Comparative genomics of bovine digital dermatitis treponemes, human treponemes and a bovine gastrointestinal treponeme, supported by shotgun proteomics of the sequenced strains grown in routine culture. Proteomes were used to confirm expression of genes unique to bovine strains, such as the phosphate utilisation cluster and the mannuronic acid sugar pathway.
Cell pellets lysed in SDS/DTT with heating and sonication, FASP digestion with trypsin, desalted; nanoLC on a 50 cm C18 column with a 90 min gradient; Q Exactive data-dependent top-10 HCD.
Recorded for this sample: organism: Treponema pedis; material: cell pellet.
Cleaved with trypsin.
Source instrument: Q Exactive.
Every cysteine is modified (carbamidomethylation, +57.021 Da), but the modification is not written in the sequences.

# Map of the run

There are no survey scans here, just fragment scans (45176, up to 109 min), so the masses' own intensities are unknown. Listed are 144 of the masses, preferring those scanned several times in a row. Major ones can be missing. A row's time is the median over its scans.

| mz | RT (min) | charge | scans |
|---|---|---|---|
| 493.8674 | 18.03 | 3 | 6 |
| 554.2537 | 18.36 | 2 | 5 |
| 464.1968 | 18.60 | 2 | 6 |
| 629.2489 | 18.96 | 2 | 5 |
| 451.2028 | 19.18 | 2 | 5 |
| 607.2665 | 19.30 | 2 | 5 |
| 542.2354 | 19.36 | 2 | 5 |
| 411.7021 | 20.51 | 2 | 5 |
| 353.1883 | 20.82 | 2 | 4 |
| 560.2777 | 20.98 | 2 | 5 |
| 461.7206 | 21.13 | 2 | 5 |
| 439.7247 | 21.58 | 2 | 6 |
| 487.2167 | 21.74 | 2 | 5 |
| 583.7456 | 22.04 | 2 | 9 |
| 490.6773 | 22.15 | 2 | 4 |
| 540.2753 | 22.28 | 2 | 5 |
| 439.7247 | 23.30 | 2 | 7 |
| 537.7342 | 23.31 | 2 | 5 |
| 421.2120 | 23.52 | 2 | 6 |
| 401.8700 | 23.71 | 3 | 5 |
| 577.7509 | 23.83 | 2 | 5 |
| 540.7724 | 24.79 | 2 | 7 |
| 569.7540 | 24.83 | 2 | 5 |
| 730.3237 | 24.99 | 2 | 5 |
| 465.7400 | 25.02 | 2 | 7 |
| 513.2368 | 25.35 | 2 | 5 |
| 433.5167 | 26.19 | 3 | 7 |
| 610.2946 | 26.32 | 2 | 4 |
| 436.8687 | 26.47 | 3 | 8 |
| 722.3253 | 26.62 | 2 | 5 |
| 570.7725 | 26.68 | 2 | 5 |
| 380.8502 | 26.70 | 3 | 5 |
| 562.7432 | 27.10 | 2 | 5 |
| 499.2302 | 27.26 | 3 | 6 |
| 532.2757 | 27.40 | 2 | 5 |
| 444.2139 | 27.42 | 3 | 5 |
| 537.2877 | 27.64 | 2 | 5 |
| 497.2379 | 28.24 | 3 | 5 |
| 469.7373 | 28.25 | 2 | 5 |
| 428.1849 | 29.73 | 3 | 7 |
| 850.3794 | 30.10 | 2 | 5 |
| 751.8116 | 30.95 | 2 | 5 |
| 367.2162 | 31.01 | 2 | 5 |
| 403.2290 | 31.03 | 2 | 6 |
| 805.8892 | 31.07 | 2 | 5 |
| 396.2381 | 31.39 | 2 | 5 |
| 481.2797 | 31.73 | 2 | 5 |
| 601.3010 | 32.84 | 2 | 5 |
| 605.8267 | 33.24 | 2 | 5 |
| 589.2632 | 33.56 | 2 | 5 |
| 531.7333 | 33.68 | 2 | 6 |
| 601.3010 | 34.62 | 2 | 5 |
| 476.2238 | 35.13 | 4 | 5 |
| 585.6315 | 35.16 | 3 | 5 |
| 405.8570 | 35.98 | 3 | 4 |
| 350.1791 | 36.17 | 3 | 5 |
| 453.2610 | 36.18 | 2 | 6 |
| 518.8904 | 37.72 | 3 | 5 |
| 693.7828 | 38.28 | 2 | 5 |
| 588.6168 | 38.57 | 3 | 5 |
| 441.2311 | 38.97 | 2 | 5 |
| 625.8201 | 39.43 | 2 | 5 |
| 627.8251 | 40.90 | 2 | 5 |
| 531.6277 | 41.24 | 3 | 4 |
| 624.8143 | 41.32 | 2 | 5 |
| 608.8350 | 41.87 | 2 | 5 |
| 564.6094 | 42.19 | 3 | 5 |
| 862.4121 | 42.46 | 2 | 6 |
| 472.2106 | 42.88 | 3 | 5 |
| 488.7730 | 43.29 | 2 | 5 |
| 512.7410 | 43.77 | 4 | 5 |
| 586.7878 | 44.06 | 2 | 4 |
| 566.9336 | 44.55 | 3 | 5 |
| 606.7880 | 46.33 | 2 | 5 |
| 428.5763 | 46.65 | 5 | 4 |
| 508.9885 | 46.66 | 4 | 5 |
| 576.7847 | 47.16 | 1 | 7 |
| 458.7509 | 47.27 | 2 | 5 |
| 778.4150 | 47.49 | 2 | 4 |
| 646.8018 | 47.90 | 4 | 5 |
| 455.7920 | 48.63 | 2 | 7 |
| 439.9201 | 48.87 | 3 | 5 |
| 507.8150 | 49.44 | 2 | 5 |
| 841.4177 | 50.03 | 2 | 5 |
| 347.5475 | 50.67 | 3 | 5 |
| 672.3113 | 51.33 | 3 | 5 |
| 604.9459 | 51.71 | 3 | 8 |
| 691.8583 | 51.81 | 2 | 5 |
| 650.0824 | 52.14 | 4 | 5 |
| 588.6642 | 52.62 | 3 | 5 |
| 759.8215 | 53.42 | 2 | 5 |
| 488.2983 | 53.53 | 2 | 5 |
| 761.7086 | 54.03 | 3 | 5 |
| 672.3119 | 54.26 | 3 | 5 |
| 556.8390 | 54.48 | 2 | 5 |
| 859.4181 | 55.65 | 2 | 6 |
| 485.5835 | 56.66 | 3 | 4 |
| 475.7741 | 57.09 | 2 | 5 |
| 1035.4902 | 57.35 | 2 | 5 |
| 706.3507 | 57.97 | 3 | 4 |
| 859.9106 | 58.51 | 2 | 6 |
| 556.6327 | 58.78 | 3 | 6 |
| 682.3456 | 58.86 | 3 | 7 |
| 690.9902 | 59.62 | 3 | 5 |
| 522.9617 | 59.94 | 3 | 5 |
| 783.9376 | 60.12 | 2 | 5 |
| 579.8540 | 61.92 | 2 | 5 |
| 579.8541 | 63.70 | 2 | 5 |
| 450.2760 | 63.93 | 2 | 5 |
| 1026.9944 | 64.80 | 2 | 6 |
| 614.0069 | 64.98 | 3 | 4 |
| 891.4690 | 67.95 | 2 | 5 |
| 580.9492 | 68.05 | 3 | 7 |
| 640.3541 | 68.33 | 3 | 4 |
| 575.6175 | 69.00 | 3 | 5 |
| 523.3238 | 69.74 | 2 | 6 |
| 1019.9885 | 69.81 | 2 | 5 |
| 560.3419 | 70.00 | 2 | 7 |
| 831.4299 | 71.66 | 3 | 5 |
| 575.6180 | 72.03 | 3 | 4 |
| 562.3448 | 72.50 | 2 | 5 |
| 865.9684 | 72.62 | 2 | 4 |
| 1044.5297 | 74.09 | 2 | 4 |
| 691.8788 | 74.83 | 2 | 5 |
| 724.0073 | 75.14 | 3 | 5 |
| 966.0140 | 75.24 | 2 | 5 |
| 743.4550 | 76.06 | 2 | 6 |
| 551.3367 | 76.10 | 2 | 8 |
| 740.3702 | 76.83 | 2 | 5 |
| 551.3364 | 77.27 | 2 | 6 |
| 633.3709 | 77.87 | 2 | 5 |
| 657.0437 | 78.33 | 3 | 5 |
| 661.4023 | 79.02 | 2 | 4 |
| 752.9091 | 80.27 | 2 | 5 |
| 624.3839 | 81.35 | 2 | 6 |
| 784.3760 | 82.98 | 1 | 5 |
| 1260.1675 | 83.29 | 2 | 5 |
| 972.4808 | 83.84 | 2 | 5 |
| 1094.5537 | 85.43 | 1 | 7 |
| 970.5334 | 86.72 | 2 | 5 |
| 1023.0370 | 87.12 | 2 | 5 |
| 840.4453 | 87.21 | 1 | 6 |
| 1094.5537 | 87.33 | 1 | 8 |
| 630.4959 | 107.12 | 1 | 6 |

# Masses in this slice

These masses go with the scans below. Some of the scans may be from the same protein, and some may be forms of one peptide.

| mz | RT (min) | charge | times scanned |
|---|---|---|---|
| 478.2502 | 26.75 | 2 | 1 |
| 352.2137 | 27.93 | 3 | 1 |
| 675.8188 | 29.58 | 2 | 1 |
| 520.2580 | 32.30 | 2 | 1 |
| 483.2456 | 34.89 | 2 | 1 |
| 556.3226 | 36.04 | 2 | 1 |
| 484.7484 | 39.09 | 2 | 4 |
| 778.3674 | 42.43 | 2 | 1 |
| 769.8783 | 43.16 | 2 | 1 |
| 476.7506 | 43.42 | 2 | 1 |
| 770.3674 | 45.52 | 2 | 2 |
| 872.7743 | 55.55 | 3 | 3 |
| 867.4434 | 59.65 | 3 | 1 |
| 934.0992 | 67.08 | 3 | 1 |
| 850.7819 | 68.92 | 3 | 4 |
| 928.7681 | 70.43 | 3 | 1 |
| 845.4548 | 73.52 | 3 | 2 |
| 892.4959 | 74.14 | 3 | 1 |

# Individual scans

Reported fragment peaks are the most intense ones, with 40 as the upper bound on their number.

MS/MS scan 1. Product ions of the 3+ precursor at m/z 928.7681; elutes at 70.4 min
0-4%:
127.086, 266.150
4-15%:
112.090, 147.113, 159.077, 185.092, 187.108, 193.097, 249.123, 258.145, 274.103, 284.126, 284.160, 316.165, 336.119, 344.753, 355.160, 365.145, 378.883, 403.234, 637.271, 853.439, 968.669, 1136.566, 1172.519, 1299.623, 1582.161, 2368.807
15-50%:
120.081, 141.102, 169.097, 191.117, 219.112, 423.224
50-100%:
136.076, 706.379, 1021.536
Identified fragments:
706.38,y6
1021.54,y9
136.08,imm. Y
120.08,imm. F
423.22,y3
169.10,int PA
219.11,b2
141.10,int PA-CO
191.12,a2
1136.57,y10
284.13,int DPA
284.16,int PSV
853.44,y7
147.11,y1
637.27,b6-NH3
316.17,int PAF
336.12,int GYD
1299.62,y11
159.08,int SA
274.10,int SAD
187.11,int VS
258.15,y2-H2O
185.09,int PS
365.15,int NSY
266.15,int PSV-H2O
Peptide call: AFANSYMLSADVSAGYDPAFPSVFEK
Probability: 0.90
Source protein: M18 family aminopeptidase (TPE_1815, S6A8R5, Treponema pedis)

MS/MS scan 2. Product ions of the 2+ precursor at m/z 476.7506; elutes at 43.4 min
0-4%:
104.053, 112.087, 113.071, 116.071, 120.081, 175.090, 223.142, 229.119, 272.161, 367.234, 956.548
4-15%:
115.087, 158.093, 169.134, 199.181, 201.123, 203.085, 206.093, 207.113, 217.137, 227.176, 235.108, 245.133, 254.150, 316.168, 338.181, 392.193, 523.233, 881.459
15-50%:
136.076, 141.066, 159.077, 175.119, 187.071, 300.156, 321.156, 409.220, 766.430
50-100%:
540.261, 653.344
Identified fragments:
540.26,y4
653.34,y5
175.12,y1
409.22,y3
766.43,y6
321.16,y2-NH3
187.07,b2
136.08,imm. Y
300.16,b3
159.08,a2
199.18,int LL-CO
392.19,y3-NH3
158.09,y1-NH3
207.11,int AY-CO
201.12,int DL-CO
881.46,y7
523.23,y4-NH3
203.09,int MA
245.13,int LM
217.14,int LM-CO
338.18,y2
235.11,int AY
316.17,int LMA
227.18,int LL
229.12,int DL
104.05,imm. M
112.09,imm. R-NH3
272.16,a3
175.09,int MA-CO
Peptide call: ADLLMAYR
Probability: 0.99
Source protein: M18 family aminopeptidase (TPE_1815, S6A8R5, Treponema pedis)

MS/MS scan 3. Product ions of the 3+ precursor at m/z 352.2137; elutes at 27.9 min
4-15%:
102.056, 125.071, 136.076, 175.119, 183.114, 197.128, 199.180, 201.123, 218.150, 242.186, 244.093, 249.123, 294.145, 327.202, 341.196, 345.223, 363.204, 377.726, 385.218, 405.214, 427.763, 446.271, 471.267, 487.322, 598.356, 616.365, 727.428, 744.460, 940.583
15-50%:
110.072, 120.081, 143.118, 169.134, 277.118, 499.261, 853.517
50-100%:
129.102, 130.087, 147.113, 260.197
Identified fragments:
129.10,y1-H2O
147.11,y1
130.09,y1-NH3
260.20,y2
616.37,y5
744.46,y6
294.15,b3-NH3
102.06,imm. E
727.43,y6-NH3
940.58,y8
242.19,y2-H2O
487.32,y4
598.36,y5-H2O
Peptide call: NPVKENILK
Probability: 0.99
Source protein: M18 family aminopeptidase (TPE_1815, S6A8R5, Treponema pedis)
Probably co-isolated: RVENITGIR (3+, m/z 353.21): y1 175.12, y3 345.22, b3 385.22, y4 446.27, b4 499.26

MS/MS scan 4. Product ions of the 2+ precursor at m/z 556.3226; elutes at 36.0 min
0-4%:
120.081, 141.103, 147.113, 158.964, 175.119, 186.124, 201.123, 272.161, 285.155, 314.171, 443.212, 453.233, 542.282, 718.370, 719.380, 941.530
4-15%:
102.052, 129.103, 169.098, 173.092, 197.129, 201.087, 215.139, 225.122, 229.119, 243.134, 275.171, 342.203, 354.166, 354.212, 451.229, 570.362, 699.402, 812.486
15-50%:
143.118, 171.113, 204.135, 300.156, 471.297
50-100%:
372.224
Identified fragments:
372.22,y4
171.11,b2
143.12,a2
204.14,y2
471.30,y5
300.16,b3
699.40,y7
243.13,int EL
201.09,int AE
215.14,int EL-CO
570.36,y6
275.17,y3
812.49,y8
342.20,int LEV
129.10,y1-H2O
354.21,y4-H2O
197.13,int VP
169.10,int PA
229.12,int EV
173.09,int AE-CO
225.12,int EL-H2O
186.12,y2-H2O
141.10,int PA-CO
147.11,y1
542.28,b5
272.16,a3
314.17,int AEL
201.12,int EV-CO
941.53,y9
443.21,int AELE
Peptide call: VAELEVVPAGK
Probability: 0.99
Source protein: M18 family aminopeptidase (TPE_1815, S6A8R5, Treponema pedis)

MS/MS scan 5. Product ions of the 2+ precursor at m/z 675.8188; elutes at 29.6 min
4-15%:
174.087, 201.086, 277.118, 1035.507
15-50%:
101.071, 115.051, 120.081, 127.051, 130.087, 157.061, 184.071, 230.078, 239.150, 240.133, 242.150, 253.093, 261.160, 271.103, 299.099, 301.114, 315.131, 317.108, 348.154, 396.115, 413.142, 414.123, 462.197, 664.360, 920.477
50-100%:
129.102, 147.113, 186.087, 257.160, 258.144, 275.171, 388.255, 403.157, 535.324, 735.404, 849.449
Identified fragments:
535.32,y4
258.14,y2-NH3
275.17,y2
147.11,y1
735.40,y6
388.26,y3
257.16,y2-H2O
129.10,y1-H2O
849.45,y7
186.09,int AN
664.36,y5
414.12,b5-NH3
299.10,b4-NH3
230.08,int ND
130.09,y1-NH3
120.08,imm. F
242.15,int LQ
184.07,b3-H2O
115.05,b2
317.11,int SND
462.20,int NAEF
413.14,b5-H2O
920.48,y8
348.15,int AEF
301.11,int NDA
315.13,int NAE
101.07,imm. Q
261.16,int FL
201.09,int AE
1035.51,y9
277.12,int EF
174.09,a3
Peptide call: GGSNDANAEFLQK
Probability: 0.99
Source protein: M18 family aminopeptidase (TPE_1815, S6A8R5, Treponema pedis)

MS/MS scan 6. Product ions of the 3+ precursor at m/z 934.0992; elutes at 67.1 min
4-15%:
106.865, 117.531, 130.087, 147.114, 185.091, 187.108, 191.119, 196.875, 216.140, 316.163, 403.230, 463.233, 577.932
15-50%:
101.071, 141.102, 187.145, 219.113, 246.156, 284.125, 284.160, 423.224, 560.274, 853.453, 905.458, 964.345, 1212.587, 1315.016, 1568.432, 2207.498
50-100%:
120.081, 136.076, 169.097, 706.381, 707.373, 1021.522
Compared with scan 1, this peptide measures about 15.99 Da heavier. Recurring here: that scan's b2, y1, y3, y6, y7 and y9.
Identified fragments:
1021.52,y9
706.38,y6
136.08,imm. Y
120.08,imm. F
169.10,int PA
219.11,b2
423.22,y3
853.45,y7
284.13,int DPA
560.27,y10-NH3²⁺
141.10,int PA-CO
284.16,int PSV
187.11,int VS
191.12,a2
185.09,int PS
147.11,y1
130.09,y1-NH3
Peptide call: AFANSYM[Oxidation]LSADVSAGYDPAFPSVFEK
Probability: 0.60
Source protein: M18 family aminopeptidase (TPE_1815, S6A8R5, Treponema pedis), if the peptide is right

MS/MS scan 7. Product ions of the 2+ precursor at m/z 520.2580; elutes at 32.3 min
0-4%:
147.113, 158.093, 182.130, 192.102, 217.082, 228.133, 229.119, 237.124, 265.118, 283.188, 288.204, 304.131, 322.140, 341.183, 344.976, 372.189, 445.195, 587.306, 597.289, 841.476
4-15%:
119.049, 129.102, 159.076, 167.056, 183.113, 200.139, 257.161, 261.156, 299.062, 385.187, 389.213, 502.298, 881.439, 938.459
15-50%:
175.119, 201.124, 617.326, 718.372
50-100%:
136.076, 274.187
Identified fragments:
136.08,imm. Y
274.19,y2
718.37,y6
201.12,int DI-CO
175.12,y1
617.33,y5
502.30,y4
938.46,y8
159.08,b2
881.44,y7
389.21,y3
257.16,y2-NH3
322.14,b3
158.09,y1-NH3
237.12,int YT-CO
229.12,int DI
445.20,int TDID
265.12,int YT
304.13,b3-H2O
217.08,int TD
372.19,y3-NH3
Peptide call: TGYTDIDVR
Probability: 0.99
Source protein: M18 family aminopeptidase (TPE_1815, S6A8R5, Treponema pedis)

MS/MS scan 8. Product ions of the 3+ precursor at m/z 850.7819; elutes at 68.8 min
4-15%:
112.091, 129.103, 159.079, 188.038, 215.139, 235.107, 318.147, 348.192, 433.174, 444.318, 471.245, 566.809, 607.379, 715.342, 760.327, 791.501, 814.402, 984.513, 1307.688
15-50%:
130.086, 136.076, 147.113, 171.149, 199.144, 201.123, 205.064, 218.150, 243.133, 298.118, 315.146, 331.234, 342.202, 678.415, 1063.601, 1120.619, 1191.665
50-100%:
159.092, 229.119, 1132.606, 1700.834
Identified fragments:
159.09,imm. W
229.12,int ID
171.15,a2
315.15,int WQ
1120.62,y12
243.13,int EL
218.15,y2
678.42,y6
331.23,y3
205.06,int GM[Oxidation]
199.14,b2
147.11,y1
1063.60,y11
136.08,imm. Y
130.09,y1-NH3
1191.67,y13
201.12,y2-NH3
607.38,y5
814.40,b7
444.32,y4
215.14,int TI
348.19,int IAY
433.17,int GM[Oxidation]ID
129.10,y1-H2O
984.51,b9
318.15,int LGM[Oxidation]
235.11,int AY
791.50,y7
Peptide call: VVWQTAELGM[Oxidation]IDAGGGGTIAYIIAK
Probability: 0.99
Source protein: M18 family aminopeptidase (TPE_1815, S6A8R5, Treponema pedis)

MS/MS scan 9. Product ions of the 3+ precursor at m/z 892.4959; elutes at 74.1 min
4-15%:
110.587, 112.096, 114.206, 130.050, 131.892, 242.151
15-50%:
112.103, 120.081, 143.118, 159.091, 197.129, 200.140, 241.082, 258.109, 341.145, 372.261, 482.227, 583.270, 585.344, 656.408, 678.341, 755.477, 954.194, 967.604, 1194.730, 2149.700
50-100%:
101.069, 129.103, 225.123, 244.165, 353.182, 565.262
Identified fragments:
353.18,b3
565.26,b5-H2O
101.07,imm. Q
244.17,y2
129.10,y1-H2O
225.12,b2
258.11,int QE
372.26,y3
197.13,a2
656.41,y6
583.27,b5
678.34,b6-H2O
482.23,b4
755.48,y7
242.15,int LQ
Peptide call: [Gln->pyro-Glu]-QLQETLAEGITGEQLNVLVGNIKPK
Probability: 0.90
Source protein: M18 family aminopeptidase (TPE_1815, S6A8R5, Treponema pedis)

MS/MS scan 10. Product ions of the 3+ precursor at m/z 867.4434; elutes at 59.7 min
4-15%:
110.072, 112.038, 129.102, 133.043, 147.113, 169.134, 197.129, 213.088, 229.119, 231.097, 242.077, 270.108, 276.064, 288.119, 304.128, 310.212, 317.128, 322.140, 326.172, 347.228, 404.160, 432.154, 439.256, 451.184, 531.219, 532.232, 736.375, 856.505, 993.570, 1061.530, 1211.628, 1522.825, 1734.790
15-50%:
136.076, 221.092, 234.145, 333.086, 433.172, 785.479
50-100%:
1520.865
Identified fragments:
1520.87,y14
136.08,imm. Y
785.48,y7
333.09,int DCG
433.17,b4-H2O
234.15,y2
221.09,b2
231.10,int TE
197.13,int VP
169.13,int VP-CO
322.14,b3
432.15,int VDCG
129.10,y1-H2O
304.13,b3-H2O
270.11,int GTE-H2O
147.11,y1
451.18,b4
110.07,imm. H
276.06,int DC
532.23,b5-H2O
856.51,y8
317.13,int CGV
288.12,int GTE
439.26,int PVEI
213.09,int TE-H2O
993.57,y9
1211.63,y11
326.17,int PVE
229.12,int EV
310.21,int PVL
347.23,y3
133.04,imm. C(cam)
Peptide call: YGTEVVDCGVPVLSMHAPVEIISK
Probability: 0.90
Source protein: M18 family aminopeptidase (TPE_1815, S6A8R5, Treponema pedis)

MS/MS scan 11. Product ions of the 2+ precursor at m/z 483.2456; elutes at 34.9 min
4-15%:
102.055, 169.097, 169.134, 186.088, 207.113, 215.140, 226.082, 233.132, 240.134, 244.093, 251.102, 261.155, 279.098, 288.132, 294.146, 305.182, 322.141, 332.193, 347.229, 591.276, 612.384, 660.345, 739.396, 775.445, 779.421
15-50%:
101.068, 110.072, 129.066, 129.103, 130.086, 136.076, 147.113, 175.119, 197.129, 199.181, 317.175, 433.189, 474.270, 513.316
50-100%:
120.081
Identified fragments:
120.08,imm. F
147.11,y1
129.10,y1-H2O
130.09,y1-NH3
474.27,y6
332.19,y4
261.16,y3
207.11,a2
660.35,y7
186.09,int AGG
288.13,b3-H2O
Peptide call: FSAWAAAGGK
Probability: 0.99
Source protein: Biotin transporter (TPE_0309, S5ZRX6, Treponema pedis)

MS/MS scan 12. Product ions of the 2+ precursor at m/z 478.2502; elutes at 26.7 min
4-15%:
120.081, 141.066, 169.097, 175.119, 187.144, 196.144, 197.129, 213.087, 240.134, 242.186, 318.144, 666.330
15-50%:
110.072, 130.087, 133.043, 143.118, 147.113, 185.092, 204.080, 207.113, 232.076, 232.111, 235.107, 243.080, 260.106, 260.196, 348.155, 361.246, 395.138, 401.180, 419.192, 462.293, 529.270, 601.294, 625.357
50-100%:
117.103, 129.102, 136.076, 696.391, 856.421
Identified fragments:
696.39,y6
856.42,y7
129.10,y1-H2O
136.08,imm. Y
147.11,y1
462.29,y4
361.25,y3
625.36,y5
260.20,y2
133.04,imm. C(cam)
130.09,y1-NH3
395.14,int CAY
260.11,b2
232.11,a2
242.19,y2-H2O
Peptide call: VCAYTTLK
Probability: 0.99
Source protein: M18 family aminopeptidase (TPE_1815, S6A8R5, Treponema pedis)

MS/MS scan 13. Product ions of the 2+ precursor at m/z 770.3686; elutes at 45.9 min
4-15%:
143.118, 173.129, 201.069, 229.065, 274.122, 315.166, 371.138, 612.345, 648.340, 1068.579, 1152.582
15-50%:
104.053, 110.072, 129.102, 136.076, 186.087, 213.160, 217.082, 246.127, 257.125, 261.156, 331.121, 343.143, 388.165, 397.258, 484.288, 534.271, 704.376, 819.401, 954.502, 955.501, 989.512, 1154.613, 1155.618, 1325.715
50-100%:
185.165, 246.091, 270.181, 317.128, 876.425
Identified fragments:
317.13,b3
246.09,b2
876.43,y8
104.05,imm. M
136.08,imm. Y
704.38,y6
534.27,y4
261.16,y2
186.09,int NA
388.17,b4
257.13,int NAA
819.40,y7
989.51,y9
129.10,y1-H2O
246.13,int IC-CO
229.07,b2-NH3
274.12,int IC
371.14,b4-NH3
1152.58,y10
Peptide call: MNAAYIGN[Deamidated]GICINK
Probability: 0.98
Source protein: M18 family aminopeptidase (TPE_1815, S6A8R5, Treponema pedis)

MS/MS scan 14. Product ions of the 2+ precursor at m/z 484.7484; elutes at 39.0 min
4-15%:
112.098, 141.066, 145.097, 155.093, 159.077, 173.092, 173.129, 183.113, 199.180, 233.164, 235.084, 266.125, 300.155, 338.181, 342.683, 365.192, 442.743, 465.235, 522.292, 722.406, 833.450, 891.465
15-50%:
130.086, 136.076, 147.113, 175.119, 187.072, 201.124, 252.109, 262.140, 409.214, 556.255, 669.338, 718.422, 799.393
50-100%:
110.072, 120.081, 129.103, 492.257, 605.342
Against scan 2, this peptide measures about 16.00 Da heavier. Shared peaks include scan 2's b2, b3, y1, y2 and y3. Moved by the same mass: scan 2's y4 to 556.26, y5 to 669.34.
Identified fragments:
605.34,y5-CH4SO
492.26,y4-CH4SO
409.21,y3
556.26,y4
718.42,y6-CH4SO
669.34,y5
187.07,b2
175.12,y1
136.08,imm. Y
159.08,a2
833.45,y7-CH4SO
338.18,y2
300.16,b3
Peptide call: ADLLM[Oxidation]AYR
Probability: 0.99
Source protein: M18 family aminopeptidase (TPE_1815, S6A8R5, Treponema pedis)

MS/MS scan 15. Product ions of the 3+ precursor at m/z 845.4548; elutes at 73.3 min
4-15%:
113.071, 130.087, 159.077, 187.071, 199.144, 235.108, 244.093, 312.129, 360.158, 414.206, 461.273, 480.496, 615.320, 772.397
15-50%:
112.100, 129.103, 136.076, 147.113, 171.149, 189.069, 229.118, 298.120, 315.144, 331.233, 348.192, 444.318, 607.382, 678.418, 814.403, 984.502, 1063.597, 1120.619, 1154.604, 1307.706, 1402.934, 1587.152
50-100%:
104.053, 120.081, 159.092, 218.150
Against scan 8, the neutral mass is about 15.98 Da lighter. The peaks in common include that scan's y1, y2, y3, y4, y5, y6, y11 and y12.
Identified fragments:
159.09,imm. W
104.05,imm. M
218.15,y2
984.50,b9
136.08,imm. Y
1120.62,y12
331.23,y3
229.12,int ID
315.14,int WQ
348.19,int IAY
1063.60,y11
814.40,b7
444.32,y4
678.42,y6
607.38,y5
171.15,a2
189.07,int GM
147.11,y1
129.10,y1-H2O
159.08,int GT
360.16,int MID
199.14,b2
130.09,y1-NH3
235.11,int AY
244.09,int DAG
187.07,int DA
461.27,int IAYI
Peptide call: VVWQTAELGMIDAGGGGTIAYIIAK
Probability: 0.90
Source protein: M18 family aminopeptidase (TPE_1815, S6A8R5, Treponema pedis)

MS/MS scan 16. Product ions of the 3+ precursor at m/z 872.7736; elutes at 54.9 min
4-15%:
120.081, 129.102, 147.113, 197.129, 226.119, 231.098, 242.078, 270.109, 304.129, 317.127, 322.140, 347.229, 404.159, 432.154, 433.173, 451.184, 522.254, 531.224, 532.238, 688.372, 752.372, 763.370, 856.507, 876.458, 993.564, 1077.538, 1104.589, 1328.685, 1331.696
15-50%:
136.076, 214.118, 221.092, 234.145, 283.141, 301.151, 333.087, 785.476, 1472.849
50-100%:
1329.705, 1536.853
Relative to scan 10, the neutral mass is about 15.99 Da heavier. Shared peaks include that scan's b3, b4, y1, y2, y3, y7, y8 and y9. Shifted by that mass: scan 10's y14 to 1536.85.
Identified fragments:
1536.85,y14
1472.85,y14-CH4SO
136.08,imm. Y
785.48,y7
234.15,y2
333.09,int DCG
221.09,b2
433.17,b4-H2O
304.13,b3-H2O
432.15,int VDCG
451.18,b4
532.24,b5-H2O
322.14,b3
856.51,y8
129.10,y1-H2O
347.23,y3
993.56,y9
317.13,int CGV
147.11,y1
Peptide call: YGTEVVDCGVPVLSM[Oxidation]HAPVEIISK
Probability: 0.90
Source protein: M18 family aminopeptidase (TPE_1815, S6A8R5, Treponema pedis)

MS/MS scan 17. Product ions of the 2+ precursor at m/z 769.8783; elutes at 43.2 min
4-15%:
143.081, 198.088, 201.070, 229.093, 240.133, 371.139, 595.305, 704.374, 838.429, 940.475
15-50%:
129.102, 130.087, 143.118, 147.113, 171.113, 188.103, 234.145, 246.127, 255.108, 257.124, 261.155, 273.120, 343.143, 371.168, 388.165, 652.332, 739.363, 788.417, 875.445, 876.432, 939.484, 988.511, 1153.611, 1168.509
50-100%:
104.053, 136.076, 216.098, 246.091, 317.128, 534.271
Compared with scan 13, the neutral mass is about 0.98 Da lighter. Shared peaks include that scan's b2, b3, b4, y2, y4 and y6. Moved by the same mass: that scan's y8 to 875.45.
Identified fragments:
246.09,b2
317.13,b3
534.27,y4
136.08,imm. Y
104.05,imm. M
129.10,y1-H2O
875.45,y8
261.16,y2
143.12,int IG-CO
257.12,int NAA
147.11,y1
388.17,b4
171.11,int IG
130.09,y1-NH3
704.37,y6
229.09,int GNG
371.14,b4-NH3
143.08,int AA
Peptide call: MNAAYIGNGICINK
Probability: 0.99
Source protein: M18 family aminopeptidase (TPE_1815, S6A8R5, Treponema pedis)
Probably co-isolated: NTGLTLTVSGPTYSK (2+, m/z 769.91): b2 216.10, y2 234.15, b3 273.12, y5 595.31, y6 652.33, y7 739.36, y8 838.43, y9 939.48, y11 1153.61

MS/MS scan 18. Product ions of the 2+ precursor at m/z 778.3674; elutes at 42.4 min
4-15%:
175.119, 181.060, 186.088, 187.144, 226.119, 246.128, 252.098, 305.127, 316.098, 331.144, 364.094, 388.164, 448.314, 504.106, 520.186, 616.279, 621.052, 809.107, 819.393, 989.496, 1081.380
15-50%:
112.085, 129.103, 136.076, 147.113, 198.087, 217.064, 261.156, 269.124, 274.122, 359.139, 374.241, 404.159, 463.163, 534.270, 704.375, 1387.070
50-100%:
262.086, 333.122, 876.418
Against scan 13, this peptide measures about 16.00 Da heavier. Recurring here: scan 13's y2, y4, y6, y7, y8 and y9. Moved by the same mass: scan 13's b2 to 262.09, b3 to 333.12, b4 to 404.16.
Identified fragments:
262.09,b2
333.12,b3
876.42,y8
129.10,y1-H2O
534.27,y4
404.16,b4
136.08,imm. Y
261.16,y2
198.09,b2-CH4SO
147.11,y1
374.24,y3
269.12,b3-CH4SO
704.38,y6
274.12,int IC
989.50,y9
819.39,y7
331.14,int GIC
246.13,int IC-CO
316.10,b3-NH3
186.09,int NA
388.16,int CIN
305.13,a3
Peptide call: M[Oxidation]NAAYIGN[Deamidated]GICINK
Probability: 0.99
Source protein: M18 family aminopeptidase (TPE_1815, S6A8R5, Treponema pedis)

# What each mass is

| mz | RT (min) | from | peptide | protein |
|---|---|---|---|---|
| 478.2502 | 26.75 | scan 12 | VCAYTTLK | M18 family aminopeptidase (S6A8R5) |
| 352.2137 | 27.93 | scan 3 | NPVKENILK | M18 family aminopeptidase (S6A8R5) |
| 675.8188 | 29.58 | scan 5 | GGSNDANAEFLQK | M18 family aminopeptidase (S6A8R5) |
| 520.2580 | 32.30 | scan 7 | TGYTDIDVR | M18 family aminopeptidase (S6A8R5) |
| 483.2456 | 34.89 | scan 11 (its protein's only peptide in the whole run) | FSAWAAAGGK | Biotin transporter (S5ZRX6) (rests on one peptide) |
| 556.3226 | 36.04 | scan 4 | VAELEVVPAGK | M18 family aminopeptidase (S6A8R5) |
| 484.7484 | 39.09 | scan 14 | ADLLM[Oxidation]AYR | M18 family aminopeptidase (S6A8R5) |
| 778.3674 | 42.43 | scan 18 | M[Oxidation]NAAYIGN[Deamidated]GICINK | M18 family aminopeptidase (S6A8R5) |
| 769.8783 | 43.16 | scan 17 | MNAAYIGNGICINK | M18 family aminopeptidase (S6A8R5) |
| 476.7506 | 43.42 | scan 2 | ADLLMAYR | M18 family aminopeptidase (S6A8R5) |
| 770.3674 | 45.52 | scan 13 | MNAAYIGN[Deamidated]GICINK | M18 family aminopeptidase (S6A8R5) |
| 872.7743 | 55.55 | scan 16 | YGTEVVDCGVPVLSM[Oxidation]HAPVEIISK | M18 family aminopeptidase (S6A8R5) |
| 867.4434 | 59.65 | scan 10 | YGTEVVDCGVPVLSMHAPVEIISK | M18 family aminopeptidase (S6A8R5) |
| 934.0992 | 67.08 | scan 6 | AFANSYM[Oxidation]LSADVSAGYDPAFPSVFEK (uncertain) | M18 family aminopeptidase (S6A8R5), if the peptide is right |
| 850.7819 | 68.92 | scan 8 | VVWQTAELGM[Oxidation]IDAGGGGTIAYIIAK | M18 family aminopeptidase (S6A8R5) |
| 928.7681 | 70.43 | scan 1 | AFANSYMLSADVSAGYDPAFPSVFEK | M18 family aminopeptidase (S6A8R5) |
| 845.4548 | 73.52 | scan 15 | VVWQTAELGMIDAGGGGTIAYIIAK | M18 family aminopeptidase (S6A8R5) |
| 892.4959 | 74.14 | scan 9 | [Gln->pyro-Glu]-QLQETLAEGITGEQLNVLVGNIKPK | M18 family aminopeptidase (S6A8R5) |

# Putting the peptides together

- Scans 1, 2, 3, 4, 5, 7, 8, 9, 10, 12, 13, 14, 15, 16, 17 and 18: 11 peptides of M18 family aminopeptidase (TPE_1815, S6A8R5, Treponema pedis). These scans cover residues 181-205, 219-227, 242-252, 272-279, 326-334, 336-375, 383-395 and 405-461 of its 470 residues. Scan 6 may belong here too.